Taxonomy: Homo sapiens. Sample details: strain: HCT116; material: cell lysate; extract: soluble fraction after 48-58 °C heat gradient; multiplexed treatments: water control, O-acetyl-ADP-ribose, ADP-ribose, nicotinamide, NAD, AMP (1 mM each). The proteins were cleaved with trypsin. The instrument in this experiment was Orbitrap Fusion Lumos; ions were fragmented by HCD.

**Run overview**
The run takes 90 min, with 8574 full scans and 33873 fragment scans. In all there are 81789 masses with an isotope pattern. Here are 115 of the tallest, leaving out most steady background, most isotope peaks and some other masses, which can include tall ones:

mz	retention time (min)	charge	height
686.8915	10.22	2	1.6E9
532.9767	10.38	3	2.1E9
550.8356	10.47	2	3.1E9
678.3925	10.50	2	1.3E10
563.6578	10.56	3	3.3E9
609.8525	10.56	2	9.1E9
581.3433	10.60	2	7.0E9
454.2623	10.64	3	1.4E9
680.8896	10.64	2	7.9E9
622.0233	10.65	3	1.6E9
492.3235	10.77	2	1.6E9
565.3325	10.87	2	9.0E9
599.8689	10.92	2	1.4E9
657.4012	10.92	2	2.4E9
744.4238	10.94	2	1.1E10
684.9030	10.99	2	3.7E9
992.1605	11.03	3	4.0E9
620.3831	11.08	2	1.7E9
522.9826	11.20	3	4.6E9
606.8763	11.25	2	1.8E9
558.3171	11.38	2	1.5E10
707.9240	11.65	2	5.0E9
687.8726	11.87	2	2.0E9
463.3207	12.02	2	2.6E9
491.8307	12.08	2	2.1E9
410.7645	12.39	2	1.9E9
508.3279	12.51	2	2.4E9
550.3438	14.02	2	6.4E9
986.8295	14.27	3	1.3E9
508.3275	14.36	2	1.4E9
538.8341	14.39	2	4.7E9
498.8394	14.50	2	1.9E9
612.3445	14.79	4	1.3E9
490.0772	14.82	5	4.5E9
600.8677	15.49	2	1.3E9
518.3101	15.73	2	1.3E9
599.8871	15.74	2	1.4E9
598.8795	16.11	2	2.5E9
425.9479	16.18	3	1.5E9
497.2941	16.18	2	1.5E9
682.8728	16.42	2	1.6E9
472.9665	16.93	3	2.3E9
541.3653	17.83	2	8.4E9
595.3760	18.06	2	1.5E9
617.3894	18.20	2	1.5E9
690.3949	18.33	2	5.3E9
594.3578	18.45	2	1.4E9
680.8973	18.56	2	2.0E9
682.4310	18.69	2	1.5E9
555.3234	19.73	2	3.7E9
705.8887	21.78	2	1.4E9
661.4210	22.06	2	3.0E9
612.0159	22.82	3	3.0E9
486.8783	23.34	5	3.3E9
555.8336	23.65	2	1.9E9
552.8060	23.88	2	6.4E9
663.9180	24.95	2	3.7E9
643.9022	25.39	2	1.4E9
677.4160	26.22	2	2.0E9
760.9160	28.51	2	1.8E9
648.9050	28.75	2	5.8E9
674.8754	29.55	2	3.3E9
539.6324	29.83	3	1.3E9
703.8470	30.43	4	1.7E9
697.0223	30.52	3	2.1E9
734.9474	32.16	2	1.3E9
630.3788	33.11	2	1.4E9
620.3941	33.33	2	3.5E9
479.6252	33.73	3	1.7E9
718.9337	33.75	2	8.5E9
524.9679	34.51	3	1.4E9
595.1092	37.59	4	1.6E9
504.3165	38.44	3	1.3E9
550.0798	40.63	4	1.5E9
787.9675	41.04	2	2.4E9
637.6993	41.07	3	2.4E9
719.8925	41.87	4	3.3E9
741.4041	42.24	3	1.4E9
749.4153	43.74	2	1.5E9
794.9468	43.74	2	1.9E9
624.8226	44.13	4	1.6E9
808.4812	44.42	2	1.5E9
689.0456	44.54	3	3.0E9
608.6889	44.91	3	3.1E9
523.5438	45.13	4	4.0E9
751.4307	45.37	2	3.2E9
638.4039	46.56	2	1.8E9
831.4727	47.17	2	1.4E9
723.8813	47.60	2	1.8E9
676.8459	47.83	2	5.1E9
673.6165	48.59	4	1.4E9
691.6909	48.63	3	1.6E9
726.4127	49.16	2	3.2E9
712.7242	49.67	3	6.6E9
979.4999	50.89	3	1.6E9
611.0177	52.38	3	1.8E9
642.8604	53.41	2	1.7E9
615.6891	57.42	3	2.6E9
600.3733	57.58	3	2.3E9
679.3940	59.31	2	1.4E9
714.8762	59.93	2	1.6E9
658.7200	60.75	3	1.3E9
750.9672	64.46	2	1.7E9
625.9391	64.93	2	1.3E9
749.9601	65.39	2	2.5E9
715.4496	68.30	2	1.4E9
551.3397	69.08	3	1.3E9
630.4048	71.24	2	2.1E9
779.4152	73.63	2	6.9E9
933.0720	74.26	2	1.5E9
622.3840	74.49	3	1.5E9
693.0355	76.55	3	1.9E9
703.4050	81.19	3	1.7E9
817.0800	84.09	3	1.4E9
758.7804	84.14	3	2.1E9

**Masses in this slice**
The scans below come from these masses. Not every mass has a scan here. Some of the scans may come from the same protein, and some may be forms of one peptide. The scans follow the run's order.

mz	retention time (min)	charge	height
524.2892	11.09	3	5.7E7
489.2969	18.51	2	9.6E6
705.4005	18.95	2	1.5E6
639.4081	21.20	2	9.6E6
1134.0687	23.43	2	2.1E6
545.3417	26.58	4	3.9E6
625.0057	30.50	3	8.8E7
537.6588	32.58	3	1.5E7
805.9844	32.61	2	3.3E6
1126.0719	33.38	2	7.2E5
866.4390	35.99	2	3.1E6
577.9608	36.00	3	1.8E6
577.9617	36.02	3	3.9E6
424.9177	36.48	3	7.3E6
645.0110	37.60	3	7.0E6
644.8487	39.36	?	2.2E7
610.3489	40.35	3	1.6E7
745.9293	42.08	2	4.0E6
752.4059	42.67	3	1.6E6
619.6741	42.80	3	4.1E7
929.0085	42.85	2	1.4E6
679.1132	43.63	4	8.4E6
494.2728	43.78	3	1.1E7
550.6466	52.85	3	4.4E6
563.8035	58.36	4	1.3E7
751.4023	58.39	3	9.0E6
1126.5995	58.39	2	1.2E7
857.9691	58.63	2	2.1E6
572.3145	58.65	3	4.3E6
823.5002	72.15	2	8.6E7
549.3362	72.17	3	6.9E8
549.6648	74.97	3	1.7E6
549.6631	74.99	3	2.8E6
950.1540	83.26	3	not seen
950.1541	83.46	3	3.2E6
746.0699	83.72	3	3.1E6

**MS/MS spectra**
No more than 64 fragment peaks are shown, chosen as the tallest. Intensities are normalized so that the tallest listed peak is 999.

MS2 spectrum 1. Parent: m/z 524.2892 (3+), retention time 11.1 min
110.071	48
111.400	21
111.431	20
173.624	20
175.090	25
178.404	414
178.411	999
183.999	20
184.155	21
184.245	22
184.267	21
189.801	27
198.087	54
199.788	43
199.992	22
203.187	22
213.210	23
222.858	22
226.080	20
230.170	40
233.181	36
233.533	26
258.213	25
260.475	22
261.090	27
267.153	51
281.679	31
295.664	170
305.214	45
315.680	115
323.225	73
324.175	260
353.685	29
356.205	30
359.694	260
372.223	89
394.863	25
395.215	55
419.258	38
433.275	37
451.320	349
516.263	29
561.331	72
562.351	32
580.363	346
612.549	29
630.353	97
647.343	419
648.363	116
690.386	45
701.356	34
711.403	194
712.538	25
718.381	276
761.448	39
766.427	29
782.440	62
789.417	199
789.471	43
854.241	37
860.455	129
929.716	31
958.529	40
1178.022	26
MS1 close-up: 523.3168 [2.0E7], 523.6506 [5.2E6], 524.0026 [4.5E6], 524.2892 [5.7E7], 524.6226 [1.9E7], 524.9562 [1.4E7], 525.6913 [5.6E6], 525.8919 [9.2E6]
Fragment ions:
m/z 281.679: y2-H2O++
m/z 305.214: whole tag
m/z 356.205: y3++
m/z 419.258: b1
m/z 451.320: y1
m/z 562.351: y2-H2O
m/z 580.363: y2
m/z 647.343: b4
m/z 690.386: a5
m/z 701.356: b5-NH3
m/z 711.403: y3
m/z 718.381: b5
m/z 782.440: y4
m/z 789.417: b6
m/z 860.455: b7
Proposed peptide: (tmtpro)-NNGGAAAMEK(tmtpro) (99%)
Protein: Phosphoserine aminotransferase (PSAT1, Q9Y617)

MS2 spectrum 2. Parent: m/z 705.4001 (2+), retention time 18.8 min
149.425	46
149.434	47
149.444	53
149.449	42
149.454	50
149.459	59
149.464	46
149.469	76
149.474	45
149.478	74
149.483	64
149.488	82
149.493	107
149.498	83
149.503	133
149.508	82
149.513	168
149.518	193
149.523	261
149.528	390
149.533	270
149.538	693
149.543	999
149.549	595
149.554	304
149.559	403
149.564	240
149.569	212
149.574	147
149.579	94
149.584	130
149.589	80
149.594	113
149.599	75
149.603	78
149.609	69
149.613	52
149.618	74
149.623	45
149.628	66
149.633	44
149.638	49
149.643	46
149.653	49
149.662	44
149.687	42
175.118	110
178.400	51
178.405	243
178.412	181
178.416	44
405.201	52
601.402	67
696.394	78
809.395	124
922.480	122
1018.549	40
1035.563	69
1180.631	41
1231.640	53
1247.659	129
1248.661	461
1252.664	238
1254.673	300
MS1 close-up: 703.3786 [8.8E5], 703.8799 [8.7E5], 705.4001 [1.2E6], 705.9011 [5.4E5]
Fragment ions:
m/z 175.118: y1
m/z 601.402: y5
m/z 696.394: precursor-H2O++
m/z 809.395: b5
m/z 922.480: b6
m/z 1018.549: y9
m/z 1035.563: b7
Proposed peptide: (tmtpro)-SSSNEIILSR (80%) or none of these (20%)
Protein: Gem-associated protein 6 (GEMIN6, Q8WXD5), if the peptide is right

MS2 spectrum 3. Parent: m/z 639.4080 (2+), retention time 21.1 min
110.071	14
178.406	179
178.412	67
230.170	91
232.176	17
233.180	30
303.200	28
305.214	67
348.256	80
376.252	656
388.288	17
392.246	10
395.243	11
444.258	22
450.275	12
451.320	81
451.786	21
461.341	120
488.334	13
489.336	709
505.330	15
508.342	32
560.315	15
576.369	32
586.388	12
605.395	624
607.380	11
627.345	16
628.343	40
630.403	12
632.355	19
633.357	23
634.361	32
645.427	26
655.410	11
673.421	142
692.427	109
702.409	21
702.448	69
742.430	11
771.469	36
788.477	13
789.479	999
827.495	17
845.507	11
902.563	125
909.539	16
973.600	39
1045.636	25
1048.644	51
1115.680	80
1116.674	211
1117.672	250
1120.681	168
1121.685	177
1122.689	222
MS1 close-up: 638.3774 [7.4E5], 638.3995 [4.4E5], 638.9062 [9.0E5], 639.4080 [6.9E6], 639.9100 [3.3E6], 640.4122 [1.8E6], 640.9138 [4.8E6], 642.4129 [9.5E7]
Fragment ions:
m/z 305.214: whole tag
m/z 348.256: a1
m/z 376.252: b1
m/z 395.243: y5++
m/z 451.320: y1
m/z 451.786: y6++
m/z 461.341: a2
m/z 489.336: b2
m/z 508.342: y2
m/z 586.388: b3
m/z 605.395: y3
m/z 630.403: precursor-H2O++
m/z 645.427: a4
m/z 655.410: b4-H2O
m/z 673.421: b4
m/z 692.427: y4
m/z 771.469: y5-H2O
m/z 789.479: y5
m/z 827.495: b6
m/z 902.563: y6
Proposed peptide: (tmtpro)-AIPSPGK(tmtpro) (99%)
Protein: SLAIN motif-containing protein 2 (SLAIN2, Q9P270)

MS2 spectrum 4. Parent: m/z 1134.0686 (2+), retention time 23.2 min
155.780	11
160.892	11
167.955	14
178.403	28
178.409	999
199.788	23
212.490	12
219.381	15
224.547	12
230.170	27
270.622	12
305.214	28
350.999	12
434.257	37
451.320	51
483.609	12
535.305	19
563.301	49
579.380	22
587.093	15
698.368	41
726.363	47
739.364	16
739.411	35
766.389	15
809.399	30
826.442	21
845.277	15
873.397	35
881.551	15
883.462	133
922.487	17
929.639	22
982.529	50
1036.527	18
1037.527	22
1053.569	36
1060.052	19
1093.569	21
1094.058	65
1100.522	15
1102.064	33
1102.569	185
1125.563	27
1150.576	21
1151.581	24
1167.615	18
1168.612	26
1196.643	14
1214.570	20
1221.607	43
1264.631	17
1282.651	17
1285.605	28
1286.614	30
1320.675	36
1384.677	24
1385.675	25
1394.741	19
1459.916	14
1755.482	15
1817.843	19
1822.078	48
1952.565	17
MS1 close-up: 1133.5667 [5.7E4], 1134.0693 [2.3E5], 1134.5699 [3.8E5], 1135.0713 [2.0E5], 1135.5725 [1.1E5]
Fragment ions:
m/z 305.214: whole tag
m/z 434.257: b1
m/z 451.320: y1
m/z 535.305: a2
m/z 563.301: b2
m/z 579.380: y2
m/z 698.368: a3
m/z 726.363: b3
m/z 739.411: y3
m/z 809.399: b4-CH4SO
m/z 826.442: y4
m/z 873.397: b4
m/z 883.462: y5
m/z 922.487: b5-CH4SO
m/z 982.529: y6
m/z 1036.527: b6-CH4SO
m/z 1037.527: b6-CH4SO isotope
m/z 1053.569: y7
m/z 1100.522: b6
m/z 1102.064: precursor-CH4SO++
m/z 1125.563: precursor-NH3++
m/z 1150.576: y8-NH3
m/z 1151.581: y8-NH3 isotope
m/z 1167.615: y8
m/z 1214.570: b7
m/z 1221.607: b8-CH4SO
m/z 1264.631: y9-NH3
m/z 1285.605: b8
m/z 1286.614: b8 isotope
m/z 1320.675: b9-CH4SO
m/z 1384.677: b9
m/z 1385.675: b9 isotope
m/z 1394.741: y10
Proposed peptide: (tmtpro)-EEYM(ox)LNNAVGSC(cam)QK(tmtpro) (99%)
Protein: 3-hydroxyisobutyryl-CoA hydrolase, mitochondrial (HIBCH, Q6NVY1)

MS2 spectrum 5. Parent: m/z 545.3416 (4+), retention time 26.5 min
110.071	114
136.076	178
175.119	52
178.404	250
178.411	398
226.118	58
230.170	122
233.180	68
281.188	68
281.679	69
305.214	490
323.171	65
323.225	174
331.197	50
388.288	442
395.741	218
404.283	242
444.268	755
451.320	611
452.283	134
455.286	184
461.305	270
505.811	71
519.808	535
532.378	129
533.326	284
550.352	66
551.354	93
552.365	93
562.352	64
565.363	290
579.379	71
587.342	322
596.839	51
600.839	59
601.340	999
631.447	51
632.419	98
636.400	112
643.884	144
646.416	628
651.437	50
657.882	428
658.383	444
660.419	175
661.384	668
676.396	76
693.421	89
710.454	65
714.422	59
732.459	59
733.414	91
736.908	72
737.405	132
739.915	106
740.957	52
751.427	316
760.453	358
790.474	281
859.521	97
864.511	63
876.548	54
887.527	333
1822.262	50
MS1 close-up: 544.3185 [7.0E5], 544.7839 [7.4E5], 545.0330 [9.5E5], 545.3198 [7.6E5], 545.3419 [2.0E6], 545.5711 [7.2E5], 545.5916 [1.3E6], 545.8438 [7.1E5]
Fragment ions:
m/z 305.214: whole tag
m/z 323.171: int. PPQ
m/z 395.741: y4++
m/z 404.283: b1
m/z 444.268: y5++
m/z 451.320: y1
m/z 533.326: b2
m/z 565.363: y2
m/z 631.447: int. VVK(tmtpro)
m/z 646.416: b6++
m/z 660.419: y6++
m/z 661.384: b3
m/z 676.396: y3-NH3
m/z 693.421: y3
m/z 732.459: a4
m/z 760.453: b4
m/z 790.474: y4
m/z 859.521: b5
m/z 887.527: y5
Proposed peptide: (tmtpro)-VEQVVK(tmtpro)PPQNK(tmtpro) (99%)
Protein: Amphiregulin (AREG, P15514)

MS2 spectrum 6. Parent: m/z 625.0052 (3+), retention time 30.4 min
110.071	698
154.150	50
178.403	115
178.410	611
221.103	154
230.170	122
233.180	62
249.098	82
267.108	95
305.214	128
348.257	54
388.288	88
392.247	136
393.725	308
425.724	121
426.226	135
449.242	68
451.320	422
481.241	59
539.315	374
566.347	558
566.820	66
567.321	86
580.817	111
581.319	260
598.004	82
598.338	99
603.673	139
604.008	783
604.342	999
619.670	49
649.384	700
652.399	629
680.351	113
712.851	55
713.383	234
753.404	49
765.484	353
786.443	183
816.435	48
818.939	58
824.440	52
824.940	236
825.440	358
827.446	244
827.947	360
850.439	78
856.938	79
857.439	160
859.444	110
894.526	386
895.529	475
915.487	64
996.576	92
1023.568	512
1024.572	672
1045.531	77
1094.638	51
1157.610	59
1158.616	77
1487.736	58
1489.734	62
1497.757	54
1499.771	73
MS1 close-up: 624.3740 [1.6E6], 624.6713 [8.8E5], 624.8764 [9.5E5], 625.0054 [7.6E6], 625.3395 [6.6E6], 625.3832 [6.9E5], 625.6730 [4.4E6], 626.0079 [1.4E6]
Fragment ions:
m/z 110.071: immonium H
m/z 305.214: whole tag
m/z 392.247: b1
m/z 393.725: y4-CH4SO++
m/z 425.724: y4++
m/z 451.320: y1
m/z 481.241: y5-H2O++
m/z 539.315: b2
m/z 566.347: y2
m/z 580.817: b7++
m/z 603.673: precursor-CH4SO+++
m/z 649.384: y3-CH4SO
m/z 652.399: b3
m/z 713.383: y3
m/z 765.484: b4
m/z 786.443: y4-CH4SO
m/z 850.439: y4
m/z 894.526: b5
m/z 915.487: y5-CH4SO
m/z 1023.568: b6
m/z 1157.610: y7-CH4SO
m/z 1158.616: y7-CH4SO isotope
Proposed peptide: (tmtpro)-SFILEEHM(ox)DK(tmtpro) (99%)
Protein: 3-hydroxyisobutyryl-CoA hydrolase, mitochondrial (HIBCH, Q6NVY1)

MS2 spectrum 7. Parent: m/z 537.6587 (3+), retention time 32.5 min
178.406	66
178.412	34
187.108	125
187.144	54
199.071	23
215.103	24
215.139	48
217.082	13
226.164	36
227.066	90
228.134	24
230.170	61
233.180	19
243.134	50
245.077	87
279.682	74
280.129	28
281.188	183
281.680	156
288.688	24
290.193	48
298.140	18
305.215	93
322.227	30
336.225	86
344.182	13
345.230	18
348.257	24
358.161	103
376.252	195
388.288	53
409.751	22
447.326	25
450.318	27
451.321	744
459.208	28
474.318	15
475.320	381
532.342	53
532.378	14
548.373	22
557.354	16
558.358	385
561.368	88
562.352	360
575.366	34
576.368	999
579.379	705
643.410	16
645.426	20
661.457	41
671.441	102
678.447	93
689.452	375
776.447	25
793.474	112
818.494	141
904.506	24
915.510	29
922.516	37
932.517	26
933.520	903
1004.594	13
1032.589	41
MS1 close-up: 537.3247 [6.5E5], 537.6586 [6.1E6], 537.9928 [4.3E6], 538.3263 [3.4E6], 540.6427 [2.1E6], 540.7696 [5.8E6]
Fragment ions:
m/z 187.108: int. DV-CO
m/z 187.144: int. TI-CO
m/z 215.103: int. DV
m/z 215.139: int. TI
m/z 217.082: int. ED-CO
m/z 226.164: y1++
m/z 227.066: int. ED-H2O
m/z 228.134: int. VQ
m/z 243.134: int. IE
m/z 245.077: int. ED
m/z 281.680: y2-NH3++
m/z 290.193: y2++
m/z 305.215: whole tag
m/z 344.182: int. TIE
m/z 348.257: a1
m/z 358.161: int. IED
m/z 376.252: b1
m/z 447.326: a2
m/z 451.321: y1
m/z 459.208: int. TIED
m/z 475.320: b2
m/z 548.373: a3
m/z 558.358: b3-H2O
m/z 561.368: y2-H2O
m/z 562.352: y2-NH3
m/z 576.368: b3
m/z 579.379: y2
m/z 661.457: a4
m/z 671.441: b4-H2O
m/z 678.447: y3
m/z 689.452: b4
m/z 776.447: y4-NH3
m/z 793.474: y4
m/z 818.494: b5
m/z 904.506: y5-H2O
m/z 915.510: b6-H2O
m/z 922.516: y5
m/z 933.520: b6
m/z 1004.594: a7
m/z 1032.589: b7
Proposed peptide: (tmtpro)-AVTIEDVQK(tmtpro) (99%)
Protein: Phosphoserine aminotransferase (PSAT1, Q9Y617)

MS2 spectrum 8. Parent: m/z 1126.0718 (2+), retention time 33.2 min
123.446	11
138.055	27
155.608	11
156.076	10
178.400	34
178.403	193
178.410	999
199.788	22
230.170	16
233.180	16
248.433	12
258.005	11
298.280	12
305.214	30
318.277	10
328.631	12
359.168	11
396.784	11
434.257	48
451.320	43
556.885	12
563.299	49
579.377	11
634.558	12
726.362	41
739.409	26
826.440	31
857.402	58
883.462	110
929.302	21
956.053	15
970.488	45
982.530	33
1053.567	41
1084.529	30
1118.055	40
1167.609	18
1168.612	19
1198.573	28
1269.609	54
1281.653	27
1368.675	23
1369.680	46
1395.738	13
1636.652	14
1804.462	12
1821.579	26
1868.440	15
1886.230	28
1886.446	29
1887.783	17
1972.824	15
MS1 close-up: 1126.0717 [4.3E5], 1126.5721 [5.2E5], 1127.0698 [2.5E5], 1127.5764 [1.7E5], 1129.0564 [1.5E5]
Against scan 4, this peptide measures about 15.99 Da lighter. The peaks in common include that scan's y1, y2, y3, y4, y5, y6, y7 and y8. Shifted by that mass: scan 4's b4 to 857.402, b6 to 1084.529, b7 to 1198.573, b8 to 1269.609, b9 to 1368.675.
Fragment ions:
m/z 305.214: whole tag
m/z 434.257: b1
m/z 451.320: y1
m/z 563.299: b2
m/z 579.377: y2
m/z 726.362: b3
m/z 739.409: y3
m/z 826.440: y4
m/z 857.402: b4
m/z 883.462: y5
m/z 970.488: b5
m/z 982.530: y6
m/z 1053.567: y7
m/z 1084.529: b6
m/z 1167.609: y8
m/z 1168.612: y8 isotope
m/z 1198.573: b7
m/z 1269.609: b8
m/z 1281.653: y9
m/z 1368.675: b9
Proposed peptide: (tmtpro)-EEYMLNNAVGSC(cam)QK(tmtpro) (99%)
Protein: 3-hydroxyisobutyryl-CoA hydrolase, mitochondrial (HIBCH, Q6NVY1)

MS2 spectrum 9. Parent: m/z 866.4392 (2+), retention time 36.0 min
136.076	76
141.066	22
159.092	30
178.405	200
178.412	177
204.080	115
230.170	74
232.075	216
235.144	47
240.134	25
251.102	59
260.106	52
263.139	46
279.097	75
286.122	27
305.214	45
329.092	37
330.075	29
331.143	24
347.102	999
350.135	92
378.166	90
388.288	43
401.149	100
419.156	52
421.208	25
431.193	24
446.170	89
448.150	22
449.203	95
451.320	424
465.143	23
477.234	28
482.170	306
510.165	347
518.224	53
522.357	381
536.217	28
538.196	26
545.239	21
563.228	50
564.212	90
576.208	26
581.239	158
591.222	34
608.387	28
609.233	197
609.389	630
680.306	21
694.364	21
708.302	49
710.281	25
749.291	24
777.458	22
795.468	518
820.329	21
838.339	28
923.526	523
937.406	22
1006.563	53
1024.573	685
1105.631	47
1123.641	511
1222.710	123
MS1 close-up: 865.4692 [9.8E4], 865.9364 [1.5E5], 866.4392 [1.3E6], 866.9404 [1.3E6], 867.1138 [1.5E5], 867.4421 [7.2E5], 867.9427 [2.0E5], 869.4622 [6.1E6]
Fragment ions:
m/z 136.076: immonium Y
m/z 159.092: immonium W
m/z 204.080: a2
m/z 232.075: b2
m/z 235.144: int. YV-CO
m/z 251.102: int. DY-CO
m/z 263.139: int. YV
m/z 279.097: int. DY
m/z 305.214: whole tag
m/z 329.092: b3-H2O
m/z 347.102: b3
m/z 350.135: int. ADY
m/z 378.166: int. DYV
m/z 449.203: int. ADYV
m/z 451.320: y1
m/z 477.234: int. DYVV
m/z 482.170: a4
m/z 510.165: b4
m/z 522.357: y2
m/z 581.239: a5
m/z 591.222: b5-H2O
m/z 609.233: b5
m/z 609.389: y3
m/z 680.306: a6
m/z 708.302: b6
m/z 777.458: y4-H2O
m/z 795.468: y4
m/z 923.526: y6
m/z 937.406: b9
m/z 1006.563: y7-H2O
m/z 1024.573: y7
m/z 1105.631: y8-H2O
m/z 1123.641: y8
m/z 1222.710: y9
Proposed peptide: C(cam)ADYVVTGAWSAK(tmtpro) (99%)
Protein: Phosphoserine aminotransferase (PSAT1, Q9Y617)

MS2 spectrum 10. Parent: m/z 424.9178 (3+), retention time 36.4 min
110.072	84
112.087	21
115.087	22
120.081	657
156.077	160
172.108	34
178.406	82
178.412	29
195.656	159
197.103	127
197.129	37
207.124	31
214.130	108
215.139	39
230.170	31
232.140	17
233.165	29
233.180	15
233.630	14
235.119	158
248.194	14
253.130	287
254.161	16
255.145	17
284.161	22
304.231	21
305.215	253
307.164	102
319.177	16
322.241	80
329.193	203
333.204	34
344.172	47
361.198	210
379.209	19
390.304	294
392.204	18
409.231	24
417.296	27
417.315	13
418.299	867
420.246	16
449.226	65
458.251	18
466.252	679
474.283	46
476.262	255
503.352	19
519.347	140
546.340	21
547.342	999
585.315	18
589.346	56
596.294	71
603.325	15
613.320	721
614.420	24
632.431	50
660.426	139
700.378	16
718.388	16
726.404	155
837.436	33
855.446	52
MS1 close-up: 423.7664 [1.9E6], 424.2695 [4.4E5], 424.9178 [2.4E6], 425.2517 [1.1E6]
Fragment ions:
m/z 110.072: immonium H
m/z 112.087: immonium R-NH3
m/z 120.081: immonium F
m/z 156.077: y1
m/z 214.130: int. GR
m/z 233.630: y4++
m/z 235.119: y2-H2O
m/z 253.130: y2
m/z 254.161: int. RP
m/z 305.215: whole tag
m/z 307.164: y5++
m/z 361.198: int. FGR
m/z 390.304: a1
m/z 392.204: y3-NH3
m/z 409.231: y3
m/z 418.299: b1
m/z 449.226: y4-NH3
m/z 458.251: int. FGRP
m/z 466.252: y4
m/z 474.283: int. LFGR
m/z 519.347: a2
m/z 547.342: b2
m/z 596.294: y5-NH3
m/z 613.320: y5
m/z 632.431: a3
m/z 660.426: b3
m/z 726.404: y6
m/z 837.436: y7-H2O
m/z 855.446: y7
Proposed peptide: (tmtpro)-IELFGRPH (99%)
Protein: N(6)-adenosine-methyltransferase catalytic subunit METTL3 (METTL3, Q86U44)

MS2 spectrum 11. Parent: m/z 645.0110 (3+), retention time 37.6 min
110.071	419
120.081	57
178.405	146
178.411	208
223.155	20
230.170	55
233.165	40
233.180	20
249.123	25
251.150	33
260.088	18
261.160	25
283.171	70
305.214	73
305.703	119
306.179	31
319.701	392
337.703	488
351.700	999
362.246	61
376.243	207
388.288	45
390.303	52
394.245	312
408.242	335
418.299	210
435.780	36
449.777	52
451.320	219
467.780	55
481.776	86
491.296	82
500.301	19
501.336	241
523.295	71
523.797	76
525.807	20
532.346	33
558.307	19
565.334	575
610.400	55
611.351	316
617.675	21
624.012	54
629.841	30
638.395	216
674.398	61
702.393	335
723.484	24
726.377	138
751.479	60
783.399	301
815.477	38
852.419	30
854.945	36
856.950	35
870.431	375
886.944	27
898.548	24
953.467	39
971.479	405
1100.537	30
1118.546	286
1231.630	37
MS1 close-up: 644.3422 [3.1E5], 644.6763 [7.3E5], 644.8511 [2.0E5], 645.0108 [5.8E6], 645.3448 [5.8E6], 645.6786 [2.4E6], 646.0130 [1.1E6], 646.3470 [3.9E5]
Fragment ions:
m/z 110.071: immonium H
m/z 120.081: immonium F
m/z 223.155: int. HL-CO
m/z 233.165: int. LF-CO
m/z 249.123: int. FT
m/z 251.150: int. HL
m/z 260.088: int. SGD
m/z 261.160: int. LF
m/z 305.214: whole tag
m/z 306.179: y2++
m/z 351.700: b3++
m/z 390.303: a1
m/z 408.242: b4++
m/z 418.299: b1
m/z 451.320: y1
m/z 481.776: b5++
m/z 501.336: b2-CH4SO
m/z 523.295: b6-H2O++
m/z 523.797: b6-H2O++ isotope
m/z 565.334: b2
m/z 611.351: y2
m/z 638.395: b3-CH4SO
m/z 674.398: a3
m/z 702.393: b3
m/z 726.377: y3
m/z 751.479: b4-CH4SO
m/z 783.399: y4
m/z 815.477: b4
m/z 852.419: y5-H2O
m/z 870.431: y5
m/z 898.548: b5-CH4SO
m/z 953.467: y6-H2O
m/z 971.479: y6
m/z 1100.537: y7-H2O
m/z 1118.546: y7
m/z 1231.630: y8
Proposed peptide: (tmtpro)-LM(ox)HLFTSGDC(cam)K(tmtpro) (99%)
Protein: Gem-associated protein 6 (GEMIN6, Q8WXD5)

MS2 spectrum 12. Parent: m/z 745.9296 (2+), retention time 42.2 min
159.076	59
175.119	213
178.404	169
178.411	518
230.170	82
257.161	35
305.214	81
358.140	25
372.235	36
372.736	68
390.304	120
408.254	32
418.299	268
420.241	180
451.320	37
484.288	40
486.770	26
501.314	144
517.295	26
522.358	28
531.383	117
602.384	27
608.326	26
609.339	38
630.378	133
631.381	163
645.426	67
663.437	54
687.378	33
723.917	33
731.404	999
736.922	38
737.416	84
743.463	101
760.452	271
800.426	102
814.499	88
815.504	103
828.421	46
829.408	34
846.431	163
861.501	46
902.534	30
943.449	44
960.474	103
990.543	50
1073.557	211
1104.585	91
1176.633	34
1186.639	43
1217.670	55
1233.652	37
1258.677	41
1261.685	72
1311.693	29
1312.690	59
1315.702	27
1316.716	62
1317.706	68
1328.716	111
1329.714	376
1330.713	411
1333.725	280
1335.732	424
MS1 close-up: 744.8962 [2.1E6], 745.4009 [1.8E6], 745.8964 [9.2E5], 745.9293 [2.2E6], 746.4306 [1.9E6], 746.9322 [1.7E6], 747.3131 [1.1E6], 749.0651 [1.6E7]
Fragment ions:
m/z 175.119: y1
m/z 257.161: y2-NH3
m/z 305.214: whole tag
m/z 390.304: a1
m/z 418.299: b1
m/z 484.288: y4-NH3
m/z 501.314: y4
m/z 531.383: b2
m/z 645.426: b3
m/z 731.404: y6
m/z 736.922: precursor-H2O++
m/z 737.416: precursor-NH3++
m/z 760.452: b4
m/z 828.421: y7-H2O
m/z 829.408: y7-NH3
m/z 846.431: y7
m/z 861.501: b5
m/z 943.449: y8-NH3
m/z 960.474: y8
m/z 990.543: b6
m/z 1073.557: y9
m/z 1104.585: b7
m/z 1217.670: b8
Proposed peptide: (tmtpro)-IINN(deam)TENLVR (99%)
Protein: Phosphoserine aminotransferase (PSAT1, Q9Y617)

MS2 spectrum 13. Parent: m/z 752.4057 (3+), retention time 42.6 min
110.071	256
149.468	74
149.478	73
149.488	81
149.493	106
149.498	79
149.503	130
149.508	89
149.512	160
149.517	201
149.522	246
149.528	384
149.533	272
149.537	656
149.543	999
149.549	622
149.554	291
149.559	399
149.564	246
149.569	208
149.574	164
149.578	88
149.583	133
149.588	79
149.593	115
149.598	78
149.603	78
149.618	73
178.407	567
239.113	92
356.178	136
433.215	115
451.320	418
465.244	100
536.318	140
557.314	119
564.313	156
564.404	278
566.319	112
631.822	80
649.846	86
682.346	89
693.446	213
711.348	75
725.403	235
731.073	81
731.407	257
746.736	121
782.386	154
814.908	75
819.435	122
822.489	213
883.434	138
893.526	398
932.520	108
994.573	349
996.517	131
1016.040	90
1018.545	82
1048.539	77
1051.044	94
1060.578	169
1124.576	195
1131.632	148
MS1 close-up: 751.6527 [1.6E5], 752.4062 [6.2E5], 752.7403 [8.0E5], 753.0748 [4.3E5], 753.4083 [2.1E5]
Fragment ions:
m/z 110.071: immonium H
m/z 433.215: int. M(ox)ATL
m/z 451.320: y1
m/z 465.244: b1
m/z 536.318: a2
m/z 557.314: y7-H2O++
m/z 564.313: b2
m/z 564.404: y2
m/z 566.319: y7++
m/z 693.446: y3
m/z 711.348: b3
m/z 731.073: precursor-CH4SO+++
m/z 746.736: precursor-NH3+++
m/z 782.386: b4
m/z 819.435: b5-CH4SO
m/z 822.489: y4
m/z 883.434: b5
m/z 893.526: y5
m/z 932.520: b6-CH4SO
m/z 994.573: y6
m/z 996.517: b6
m/z 1060.578: b7-CH4SO
m/z 1124.576: b7
m/z 1131.632: y7
Proposed peptide: (tmtpro)-C(cam)VM(ox)ATLQHTAEEIK(tmtpro) (99%)
Protein: Exocyst complex component 2 (EXOC2, Q96KP1)

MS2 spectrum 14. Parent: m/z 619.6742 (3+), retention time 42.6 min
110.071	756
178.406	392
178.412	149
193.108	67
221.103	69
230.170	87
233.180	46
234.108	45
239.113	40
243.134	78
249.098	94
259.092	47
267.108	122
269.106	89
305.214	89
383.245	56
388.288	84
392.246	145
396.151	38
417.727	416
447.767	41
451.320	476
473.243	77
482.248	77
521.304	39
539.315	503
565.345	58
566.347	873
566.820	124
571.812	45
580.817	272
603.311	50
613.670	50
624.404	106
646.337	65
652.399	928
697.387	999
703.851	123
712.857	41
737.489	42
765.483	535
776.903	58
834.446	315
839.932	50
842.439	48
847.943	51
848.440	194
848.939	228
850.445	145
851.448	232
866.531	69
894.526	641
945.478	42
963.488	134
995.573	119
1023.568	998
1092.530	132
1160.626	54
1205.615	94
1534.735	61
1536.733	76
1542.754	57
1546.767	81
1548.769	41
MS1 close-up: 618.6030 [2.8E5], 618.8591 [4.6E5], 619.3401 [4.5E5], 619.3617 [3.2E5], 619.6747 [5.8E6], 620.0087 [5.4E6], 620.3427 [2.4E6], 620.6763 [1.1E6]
Compared with scan 6, this peptide measures about 15.99 Da lighter. Shared peaks include that scan's b2, b3, b4, b5, b6, b7++, y1 and y2. Shifted by that mass, divided by the ion's charge: that scan's y3 to 697.387, y4 to 834.446, y4++ to 417.727.
Fragment ions:
m/z 110.071: immonium H
m/z 239.113: int. EH-CO
m/z 243.134: int. LE
m/z 249.098: int. EH-H2O
m/z 259.092: int. EE
m/z 267.108: int. EH
m/z 269.106: int. HM
m/z 305.214: whole tag
m/z 392.246: b1
m/z 396.151: int. EEH
m/z 417.727: y4++
m/z 451.320: y1
m/z 473.243: y5-H2O++
m/z 482.248: y5++
m/z 521.304: b2-H2O
m/z 539.315: b2
m/z 566.347: y2
m/z 571.812: b7-H2O++
m/z 580.817: b7++
m/z 603.311: y7++
m/z 613.670: precursor-H2O+++
m/z 624.404: a3
m/z 646.337: b8++
m/z 652.399: b3
m/z 697.387: y3
m/z 703.851: b9++
m/z 737.489: a4
m/z 765.483: b4
m/z 834.446: y4
m/z 866.531: a5
m/z 894.526: b5
m/z 945.478: y5-H2O
m/z 963.488: y5
m/z 995.573: a6
m/z 1023.568: b6
m/z 1092.530: y6
m/z 1160.626: b7
m/z 1205.615: y7
Proposed peptide: (tmtpro)-SFILEEHMDK(tmtpro) (99%)
Protein: 3-hydroxyisobutyryl-CoA hydrolase, mitochondrial (HIBCH, Q6NVY1)

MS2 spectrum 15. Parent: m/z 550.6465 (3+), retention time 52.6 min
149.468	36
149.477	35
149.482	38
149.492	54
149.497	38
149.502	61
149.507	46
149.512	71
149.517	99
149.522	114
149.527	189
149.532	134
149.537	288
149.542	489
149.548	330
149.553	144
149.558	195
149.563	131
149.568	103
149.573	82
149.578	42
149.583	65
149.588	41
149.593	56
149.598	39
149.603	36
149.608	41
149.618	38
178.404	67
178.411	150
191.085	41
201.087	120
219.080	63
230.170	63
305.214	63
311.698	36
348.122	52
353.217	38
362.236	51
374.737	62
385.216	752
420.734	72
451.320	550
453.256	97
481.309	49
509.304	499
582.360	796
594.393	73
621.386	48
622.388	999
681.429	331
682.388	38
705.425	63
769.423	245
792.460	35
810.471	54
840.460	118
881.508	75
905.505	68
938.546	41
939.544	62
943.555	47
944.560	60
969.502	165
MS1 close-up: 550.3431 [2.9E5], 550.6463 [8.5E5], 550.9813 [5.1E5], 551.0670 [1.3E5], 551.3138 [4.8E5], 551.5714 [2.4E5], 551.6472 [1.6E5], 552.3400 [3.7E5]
Fragment ions:
m/z 191.085: int. M(ox)A-CO
m/z 201.087: int. AE
m/z 219.080: int. M(ox)A
m/z 305.214: whole tag
m/z 348.122: int. M(ox)AE
m/z 362.236: b1
m/z 451.320: y1
m/z 481.309: a2
m/z 509.304: b2
m/z 582.360: y2
m/z 594.393: a3
m/z 622.388: b3
m/z 681.429: y3
m/z 705.425: b4-CH4SO
m/z 769.423: b4
m/z 792.460: y4-H2O
m/z 810.471: y4
m/z 840.460: b5
m/z 881.508: y5
m/z 905.505: b6-CH4SO
m/z 969.502: b6
Proposed peptide: (tmtpro)-GFIM(ox)AEVMK(tmtpro) (99%)
Protein: Obg-like ATPase 1 (OLA1, Q9NTK5)

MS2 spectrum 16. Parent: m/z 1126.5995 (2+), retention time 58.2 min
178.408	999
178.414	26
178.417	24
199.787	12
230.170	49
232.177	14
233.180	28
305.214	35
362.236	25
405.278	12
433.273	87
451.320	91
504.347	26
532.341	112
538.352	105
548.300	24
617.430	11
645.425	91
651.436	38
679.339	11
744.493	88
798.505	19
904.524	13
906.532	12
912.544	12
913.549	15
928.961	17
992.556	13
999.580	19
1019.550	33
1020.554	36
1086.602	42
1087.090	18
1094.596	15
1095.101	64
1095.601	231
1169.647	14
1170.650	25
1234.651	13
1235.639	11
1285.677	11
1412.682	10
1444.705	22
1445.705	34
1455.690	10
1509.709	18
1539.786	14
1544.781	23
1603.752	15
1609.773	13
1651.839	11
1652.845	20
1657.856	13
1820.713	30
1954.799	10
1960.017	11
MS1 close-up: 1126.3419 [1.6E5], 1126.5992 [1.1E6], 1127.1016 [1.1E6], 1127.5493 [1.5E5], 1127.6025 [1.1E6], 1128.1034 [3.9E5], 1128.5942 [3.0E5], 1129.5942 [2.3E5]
Fragment ions:
m/z 305.214: whole tag
m/z 362.236: b1
m/z 405.278: a2
m/z 433.273: b2
m/z 451.320: y1
m/z 504.347: a3
m/z 532.341: b3
m/z 538.352: y2
m/z 617.430: a4
m/z 645.425: b4
m/z 651.436: y3
m/z 744.493: b5
m/z 798.505: y4
m/z 904.524: b6
m/z 912.544: y5
m/z 999.580: y6
m/z 1019.550: b7
m/z 1020.554: b7 isotope
m/z 1086.602: y7
m/z 1094.596: precursor-CH4SO++
m/z 1169.647: y8-CH4SO
m/z 1444.705: y10-CH4SO
m/z 1445.705: y10-CH4SO isotope
Proposed peptide: (tmtpro)-GAVLVC(cam)DM(ox)SSNFLSK(tmtpro) (99%)
Protein: Phosphoserine aminotransferase (PSAT1, Q9Y617)

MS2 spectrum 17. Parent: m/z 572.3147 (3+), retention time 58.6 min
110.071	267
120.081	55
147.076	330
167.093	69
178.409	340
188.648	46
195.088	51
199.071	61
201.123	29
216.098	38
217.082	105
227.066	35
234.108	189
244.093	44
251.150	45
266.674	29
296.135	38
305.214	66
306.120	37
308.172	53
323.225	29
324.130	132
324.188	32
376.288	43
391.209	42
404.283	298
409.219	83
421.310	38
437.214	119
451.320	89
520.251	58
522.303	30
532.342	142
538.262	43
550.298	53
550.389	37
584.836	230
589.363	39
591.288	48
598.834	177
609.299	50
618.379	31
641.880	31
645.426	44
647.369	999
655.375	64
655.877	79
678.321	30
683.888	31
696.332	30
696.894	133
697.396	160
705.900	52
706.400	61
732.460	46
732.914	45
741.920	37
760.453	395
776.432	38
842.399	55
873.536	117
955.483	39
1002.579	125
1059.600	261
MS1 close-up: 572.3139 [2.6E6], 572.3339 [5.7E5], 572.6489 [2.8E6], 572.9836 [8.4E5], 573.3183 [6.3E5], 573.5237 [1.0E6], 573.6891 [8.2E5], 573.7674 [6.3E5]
Fragment ions:
m/z 110.071: immonium H
m/z 147.076: y1
m/z 167.093: int. GH-CO
m/z 195.088: int. GH
m/z 216.098: y2-H2O
m/z 217.082: y2-NH3
m/z 234.108: y2
m/z 244.093: int. QD
m/z 251.150: int. HL
m/z 305.214: whole tag
m/z 306.120: int. EGH-H2O
m/z 308.172: int. GHL
m/z 324.130: int. EGH
m/z 376.288: a1
m/z 404.283: b1
m/z 409.219: int. GHLT
m/z 437.214: int. IEGH
m/z 532.342: b2
m/z 598.834: b8++
m/z 647.369: b3
m/z 655.375: b9++
m/z 655.877: b9++ isotope
m/z 696.332: y7-NH3
m/z 696.894: b10-H2O++
m/z 697.396: b10-H2O++ isotope
m/z 705.900: b10++
m/z 706.400: b10++ isotope
m/z 732.460: a4
m/z 760.453: b4
m/z 842.399: y8
m/z 873.536: b5
m/z 955.483: y9
m/z 1002.579: b6
m/z 1059.600: b7
Proposed peptide: (tmtpro)-VQDLIEGHLTASQ (99%)
Protein: Gem-associated protein 6 (GEMIN6, Q8WXD5)

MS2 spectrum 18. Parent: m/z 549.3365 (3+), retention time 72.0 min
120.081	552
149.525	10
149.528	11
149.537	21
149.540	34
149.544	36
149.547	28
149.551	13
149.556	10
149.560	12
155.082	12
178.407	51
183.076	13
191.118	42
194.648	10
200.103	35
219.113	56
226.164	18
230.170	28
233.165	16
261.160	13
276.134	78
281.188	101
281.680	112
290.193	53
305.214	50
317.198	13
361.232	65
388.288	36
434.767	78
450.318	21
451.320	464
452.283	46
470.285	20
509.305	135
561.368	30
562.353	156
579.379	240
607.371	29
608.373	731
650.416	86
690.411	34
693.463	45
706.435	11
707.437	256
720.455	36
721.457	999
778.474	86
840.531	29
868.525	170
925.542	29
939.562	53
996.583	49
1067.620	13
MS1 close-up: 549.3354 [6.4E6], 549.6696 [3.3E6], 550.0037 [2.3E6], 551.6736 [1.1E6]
Fragment ions:
m/z 120.081: immonium F
m/z 191.118: int. FA-CO
m/z 200.103: int. AQ
m/z 219.113: int. FA
m/z 226.164: y1++
m/z 233.165: int. IF-CO
m/z 261.160: int. IF
m/z 276.134: int. FAG
m/z 281.680: y2-NH3++
m/z 290.193: y2++
m/z 305.214: whole tag
m/z 317.198: y3-NH3++
m/z 451.320: y1
m/z 452.283: b1
m/z 509.305: b2
m/z 561.368: y2-H2O
m/z 562.353: y2-NH3
m/z 579.379: y2
m/z 608.373: b3
m/z 650.416: y3
m/z 690.411: y4-NH3
m/z 693.463: a4
m/z 707.437: y4
m/z 721.457: b4
m/z 778.474: y5
m/z 840.531: a5
m/z 868.525: b5
m/z 925.542: y6
m/z 939.562: b6
m/z 996.583: b7
m/z 1067.620: b8
Proposed peptide: (tmtpro)-FGVIFAGAQK(tmtpro) (99%)
Protein: Phosphoserine aminotransferase (PSAT1, Q9Y617)

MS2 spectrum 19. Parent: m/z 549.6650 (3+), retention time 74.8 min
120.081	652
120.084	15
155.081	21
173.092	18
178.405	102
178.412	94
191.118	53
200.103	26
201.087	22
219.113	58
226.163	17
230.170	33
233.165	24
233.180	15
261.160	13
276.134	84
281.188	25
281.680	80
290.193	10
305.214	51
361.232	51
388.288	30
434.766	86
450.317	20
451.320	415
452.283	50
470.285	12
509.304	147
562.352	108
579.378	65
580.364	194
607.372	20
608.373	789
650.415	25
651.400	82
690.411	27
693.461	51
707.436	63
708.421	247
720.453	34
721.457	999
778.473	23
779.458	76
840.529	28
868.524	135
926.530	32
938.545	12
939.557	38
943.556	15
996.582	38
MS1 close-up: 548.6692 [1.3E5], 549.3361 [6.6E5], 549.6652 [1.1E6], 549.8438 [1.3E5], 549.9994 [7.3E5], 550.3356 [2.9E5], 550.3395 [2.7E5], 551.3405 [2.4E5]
Against scan 18, the neutral mass is about 0.99 Da heavier. The peaks in common include scan 18's b2, b3, b4, b5, b6, b7, y1 and y1++. Moved by the same mass: that scan's y2 to 580.364, y3 to 651.400, y4 to 708.421, y5 to 779.458, y6 to 926.530.
Fragment ions:
m/z 120.081: immonium F
m/z 173.092: int. AQ(deam)-CO
m/z 191.118: int. FA-CO
m/z 200.103: int. AGA
m/z 201.087: int. AQ(deam)
m/z 219.113: int. FA
m/z 226.163: y1++
m/z 233.165: int. IF-CO
m/z 261.160: int. IF
m/z 276.134: int. FAG
m/z 305.214: whole tag
m/z 451.320: y1
m/z 452.283: b1
m/z 509.304: b2
m/z 562.352: y2-H2O
m/z 580.364: y2
m/z 608.373: b3
m/z 651.400: y3
m/z 690.411: y4-H2O
m/z 693.461: a4
m/z 708.421: y4
m/z 721.457: b4
m/z 779.458: y5
m/z 840.529: a5
m/z 868.524: b5
m/z 926.530: y6
m/z 939.557: b6
m/z 996.582: b7
Proposed peptide: (tmtpro)-FGVIFAGAQ(deam)K(tmtpro) (95%)
Protein: Phosphoserine aminotransferase (PSAT1, Q9Y617)

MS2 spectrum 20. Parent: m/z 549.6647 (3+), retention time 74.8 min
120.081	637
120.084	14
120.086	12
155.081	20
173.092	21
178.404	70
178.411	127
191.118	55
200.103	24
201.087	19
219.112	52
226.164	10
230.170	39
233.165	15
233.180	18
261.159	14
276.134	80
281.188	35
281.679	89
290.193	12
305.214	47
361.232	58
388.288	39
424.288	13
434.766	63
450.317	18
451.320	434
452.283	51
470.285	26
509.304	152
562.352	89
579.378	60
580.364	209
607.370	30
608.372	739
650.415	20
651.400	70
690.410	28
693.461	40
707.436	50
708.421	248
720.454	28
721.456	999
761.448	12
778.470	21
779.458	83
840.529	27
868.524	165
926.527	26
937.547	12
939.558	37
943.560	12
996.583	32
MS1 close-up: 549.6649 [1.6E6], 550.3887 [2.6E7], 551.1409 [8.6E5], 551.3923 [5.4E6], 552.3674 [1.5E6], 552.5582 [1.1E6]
Same precursor as scan 19 and at about the same time. Shared peaks include scan 19's b7, y1, y1++, y2, y3, y4, y5 and y6.
Fragment ions:
m/z 120.081: immonium F
m/z 173.092: int. AQ(deam)-CO
m/z 191.118: int. FA-CO
m/z 200.103: int. AGA
m/z 201.087: int. AQ(deam)
m/z 219.112: int. FA
m/z 226.164: y1++
m/z 233.165: int. IF-CO
m/z 261.159: int. IF
m/z 276.134: int. FAG
m/z 305.214: whole tag
m/z 424.288: a1
m/z 451.320: y1
m/z 452.283: b1
m/z 509.304: b2
m/z 562.352: y2-H2O
m/z 580.364: y2
m/z 608.372: b3
m/z 651.400: y3
m/z 690.410: y4-H2O
m/z 693.461: a4
m/z 708.421: y4
m/z 721.456: b4
m/z 779.458: y5
m/z 840.529: a5
m/z 868.524: b5
m/z 926.527: y6
m/z 939.558: b6
m/z 996.583: b7
Proposed peptide: (tmtpro)-FGVIFAGAQ(deam)K(tmtpro) (95%)
Protein: Phosphoserine aminotransferase (PSAT1, Q9Y617)

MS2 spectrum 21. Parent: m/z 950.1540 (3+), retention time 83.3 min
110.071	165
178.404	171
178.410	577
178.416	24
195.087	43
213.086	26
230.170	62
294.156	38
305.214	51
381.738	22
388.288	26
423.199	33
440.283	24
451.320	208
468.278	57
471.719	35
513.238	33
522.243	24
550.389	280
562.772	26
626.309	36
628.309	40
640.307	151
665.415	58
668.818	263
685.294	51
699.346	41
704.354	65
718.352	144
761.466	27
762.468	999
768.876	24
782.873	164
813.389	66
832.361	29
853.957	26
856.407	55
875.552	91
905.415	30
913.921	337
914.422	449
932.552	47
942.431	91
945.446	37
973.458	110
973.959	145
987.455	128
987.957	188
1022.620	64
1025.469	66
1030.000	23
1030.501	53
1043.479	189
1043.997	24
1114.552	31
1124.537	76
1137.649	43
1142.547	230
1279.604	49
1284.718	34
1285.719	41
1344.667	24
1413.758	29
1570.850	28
Fragment ions:
m/z 110.071: immonium H
m/z 195.087: int. HG
m/z 213.086: int. PD
m/z 294.156: int. VHG
m/z 305.214: whole tag
m/z 381.738: y4++
m/z 423.199: int. HGVE
m/z 440.283: a1
m/z 451.320: y1
m/z 468.278: b1
m/z 550.389: y2
m/z 628.309: b2
m/z 640.307: b8++
m/z 665.415: y3
m/z 668.818: b9++
m/z 699.346: b3
m/z 718.352: b10++
m/z 762.468: y4
m/z 782.873: b11++
m/z 813.389: b4
m/z 853.957: y12++
m/z 856.407: b12++
m/z 875.552: y5
m/z 905.415: b13-NH3++
m/z 913.921: b13++
m/z 914.422: b13++ isotope
m/z 942.431: b5
m/z 987.455: b14++
m/z 987.957: b14++ isotope
m/z 1022.620: y6
m/z 1025.469: b6-H2O
m/z 1043.479: b6
m/z 1043.997: b15++
m/z 1114.552: a7
m/z 1124.537: b7-H2O
m/z 1137.649: y7
m/z 1142.547: b7
m/z 1279.604: b8
m/z 1284.718: y8
m/z 1285.719: y8 isotope
m/z 1413.758: y9
Proposed peptide: (tmtpro)-YC(cam)ANETVHGVEFDFIPDVK(tmtpro) (99%)
Protein: Phosphoserine aminotransferase (PSAT1, Q9Y617)

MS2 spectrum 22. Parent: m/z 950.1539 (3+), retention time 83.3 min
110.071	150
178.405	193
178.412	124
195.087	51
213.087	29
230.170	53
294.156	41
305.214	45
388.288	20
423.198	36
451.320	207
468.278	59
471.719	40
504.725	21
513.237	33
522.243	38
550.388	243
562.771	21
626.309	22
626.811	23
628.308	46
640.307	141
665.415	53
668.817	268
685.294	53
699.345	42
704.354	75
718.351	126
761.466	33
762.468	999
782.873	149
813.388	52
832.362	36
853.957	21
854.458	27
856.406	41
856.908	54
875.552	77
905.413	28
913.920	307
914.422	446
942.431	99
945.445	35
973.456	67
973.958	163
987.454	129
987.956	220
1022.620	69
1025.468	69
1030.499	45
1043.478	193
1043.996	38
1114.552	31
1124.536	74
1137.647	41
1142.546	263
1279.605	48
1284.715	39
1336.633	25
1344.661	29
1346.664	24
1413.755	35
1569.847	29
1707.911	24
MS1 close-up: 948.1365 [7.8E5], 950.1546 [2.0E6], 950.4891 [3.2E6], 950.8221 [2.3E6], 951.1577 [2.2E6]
The same precursor as scan 21 and at about the same time. Shared peaks include that scan's y3, y4, y5, y6, y7, y8, y9 and y12++.
Fragment ions:
m/z 110.071: immonium H
m/z 195.087: int. HG
m/z 213.087: int. PD
m/z 294.156: int. VHG
m/z 305.214: whole tag
m/z 423.198: int. HGVE
m/z 451.320: y1
m/z 468.278: b1
m/z 550.388: y2
m/z 628.308: b2
m/z 640.307: b8++
m/z 665.415: y3
m/z 668.817: b9++
m/z 699.345: b3
m/z 718.351: b10++
m/z 762.468: y4
m/z 782.873: b11++
m/z 813.388: b4
m/z 853.957: y12++
m/z 854.458: y12++ isotope
m/z 856.406: b12++
m/z 856.908: b12++ isotope
m/z 875.552: y5
m/z 905.413: b13-NH3++
m/z 913.920: b13++
m/z 914.422: b13++ isotope
m/z 942.431: b5
m/z 987.454: b14++
m/z 987.956: b14++ isotope
m/z 1022.620: y6
m/z 1025.468: b6-H2O
m/z 1043.478: b6
m/z 1043.996: b15++
m/z 1114.552: a7
m/z 1124.536: b7-H2O
m/z 1137.647: y7
m/z 1142.546: b7
m/z 1279.605: b8
m/z 1284.715: y8
m/z 1336.633: b9
m/z 1413.755: y9
m/z 1569.847: y11
Proposed peptide: (tmtpro)-YC(cam)ANETVHGVEFDFIPDVK(tmtpro) (99%)
Protein: Phosphoserine aminotransferase (PSAT1, Q9Y617)

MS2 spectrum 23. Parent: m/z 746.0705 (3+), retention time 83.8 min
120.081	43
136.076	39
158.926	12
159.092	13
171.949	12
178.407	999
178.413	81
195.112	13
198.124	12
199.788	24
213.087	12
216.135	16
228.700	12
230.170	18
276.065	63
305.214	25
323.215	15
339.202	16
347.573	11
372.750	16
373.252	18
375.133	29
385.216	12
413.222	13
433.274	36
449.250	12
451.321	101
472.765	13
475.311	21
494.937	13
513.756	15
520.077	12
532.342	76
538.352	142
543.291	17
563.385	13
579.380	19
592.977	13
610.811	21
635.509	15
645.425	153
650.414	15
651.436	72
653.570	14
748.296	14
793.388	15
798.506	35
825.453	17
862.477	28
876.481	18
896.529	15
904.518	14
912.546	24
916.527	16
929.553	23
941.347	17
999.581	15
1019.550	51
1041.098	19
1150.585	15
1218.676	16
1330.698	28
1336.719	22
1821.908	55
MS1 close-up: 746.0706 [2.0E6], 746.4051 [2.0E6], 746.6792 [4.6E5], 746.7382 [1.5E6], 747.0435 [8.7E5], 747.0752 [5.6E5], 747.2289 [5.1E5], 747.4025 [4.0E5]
Against scan 16, the neutral mass is about 15.99 Da lighter. Shared peaks include that scan's b6, b7, y1, y2, y3, y4, y5 and y6.
Fragment ions:
m/z 120.081: immonium F
m/z 305.214: whole tag
m/z 375.133: int. VC(cam)D
m/z 433.274: b2
m/z 451.321: y1
m/z 532.342: b3
m/z 538.352: y2
m/z 645.425: b4
m/z 651.436: y3
m/z 798.506: y4
m/z 904.518: b6
m/z 912.546: y5
m/z 999.581: y6
m/z 1019.550: b7
m/z 1150.585: b8
Proposed peptide: (tmtpro)-GAVLVC(cam)DMSSNFLSK(tmtpro) (99%)
Protein: Phosphoserine aminotransferase (PSAT1, Q9Y617)

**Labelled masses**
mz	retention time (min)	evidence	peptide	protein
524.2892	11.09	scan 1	(tmtpro)-NNGGAAAMEK(tmtpro)	PSAT1
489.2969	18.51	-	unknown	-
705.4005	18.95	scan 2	(tmtpro)-SSSNEIILSR (uncertain)	GEMIN6, if the peptide is right
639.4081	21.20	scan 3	(tmtpro)-AIPSPGK(tmtpro)	SLAIN2
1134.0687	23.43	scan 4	(tmtpro)-EEYM(ox)LNNAVGSC(cam)QK(tmtpro)	HIBCH
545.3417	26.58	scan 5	(tmtpro)-VEQVVK(tmtpro)PPQNK(tmtpro)	AREG
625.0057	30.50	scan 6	(tmtpro)-SFILEEHM(ox)DK(tmtpro)	HIBCH
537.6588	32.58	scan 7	(tmtpro)-AVTIEDVQK(tmtpro)	PSAT1
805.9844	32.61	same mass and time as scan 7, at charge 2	(tmtpro)-AVTIEDVQK(tmtpro)	PSAT1
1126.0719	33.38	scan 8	(tmtpro)-EEYMLNNAVGSC(cam)QK(tmtpro)	HIBCH
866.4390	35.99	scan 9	C(cam)ADYVVTGAWSAK(tmtpro)	PSAT1
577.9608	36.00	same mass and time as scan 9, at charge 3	C(cam)ADYVVTGAWSAK(tmtpro)	PSAT1
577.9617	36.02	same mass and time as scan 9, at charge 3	C(cam)ADYVVTGAWSAK(tmtpro)	PSAT1
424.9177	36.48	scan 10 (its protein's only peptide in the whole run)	(tmtpro)-IELFGRPH	METTL3 (rests on one peptide)
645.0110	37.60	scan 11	(tmtpro)-LM(ox)HLFTSGDC(cam)K(tmtpro)	GEMIN6
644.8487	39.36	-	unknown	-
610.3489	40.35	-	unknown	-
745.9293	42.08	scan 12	(tmtpro)-IINN(deam)TENLVR	PSAT1
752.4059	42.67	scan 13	(tmtpro)-C(cam)VM(ox)ATLQHTAEEIK(tmtpro)	EXOC2
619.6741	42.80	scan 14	(tmtpro)-SFILEEHMDK(tmtpro)	HIBCH
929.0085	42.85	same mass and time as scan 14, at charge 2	(tmtpro)-SFILEEHMDK(tmtpro)	HIBCH
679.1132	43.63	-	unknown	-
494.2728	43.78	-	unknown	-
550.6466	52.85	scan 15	(tmtpro)-GFIM(ox)AEVMK(tmtpro)	OLA1
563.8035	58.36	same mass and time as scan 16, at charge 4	(tmtpro)-GAVLVC(cam)DM(ox)SSNFLSK(tmtpro)	PSAT1
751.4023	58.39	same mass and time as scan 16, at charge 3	(tmtpro)-GAVLVC(cam)DM(ox)SSNFLSK(tmtpro)	PSAT1
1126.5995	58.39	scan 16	(tmtpro)-GAVLVC(cam)DM(ox)SSNFLSK(tmtpro)	PSAT1
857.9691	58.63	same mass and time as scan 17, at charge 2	(tmtpro)-VQDLIEGHLTASQ	GEMIN6
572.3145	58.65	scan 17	(tmtpro)-VQDLIEGHLTASQ	GEMIN6
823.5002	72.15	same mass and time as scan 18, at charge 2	(tmtpro)-FGVIFAGAQK(tmtpro)	PSAT1
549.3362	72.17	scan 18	(tmtpro)-FGVIFAGAQK(tmtpro)	PSAT1
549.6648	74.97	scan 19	(tmtpro)-FGVIFAGAQ(deam)K(tmtpro)	PSAT1
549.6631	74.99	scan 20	(tmtpro)-FGVIFAGAQ(deam)K(tmtpro)	PSAT1
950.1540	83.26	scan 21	(tmtpro)-YC(cam)ANETVHGVEFDFIPDVK(tmtpro)	PSAT1
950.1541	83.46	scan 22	(tmtpro)-YC(cam)ANETVHGVEFDFIPDVK(tmtpro)	PSAT1
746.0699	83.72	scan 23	(tmtpro)-GAVLVC(cam)DMSSNFLSK(tmtpro)	PSAT1

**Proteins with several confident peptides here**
- Scans 1, 7, 9, 12, 16, 18, 19, 20, 21, 22 and 23: 7 peptides of Phosphoserine aminotransferase (PSAT1, Q9Y617). These scans cover residues 52-61, 98-110, 151-184, 191-200, 260-269 and 348-356 of its 370 residues.
- Scans 4, 6, 8 and 14: 2 peptides of 3-hydroxyisobutyryl-CoA hydrolase, mitochondrial (HIBCH, Q6NVY1). These scans cover residues 120-133 and 258-267 of its 386 residues.
- Scans 11 and 17: 2 peptides of Gem-associated protein 6 (GEMIN6, Q8WXD5). These scans cover residues 82-92 and 155-167 of its 167 residues. Scan 2 may belong here too.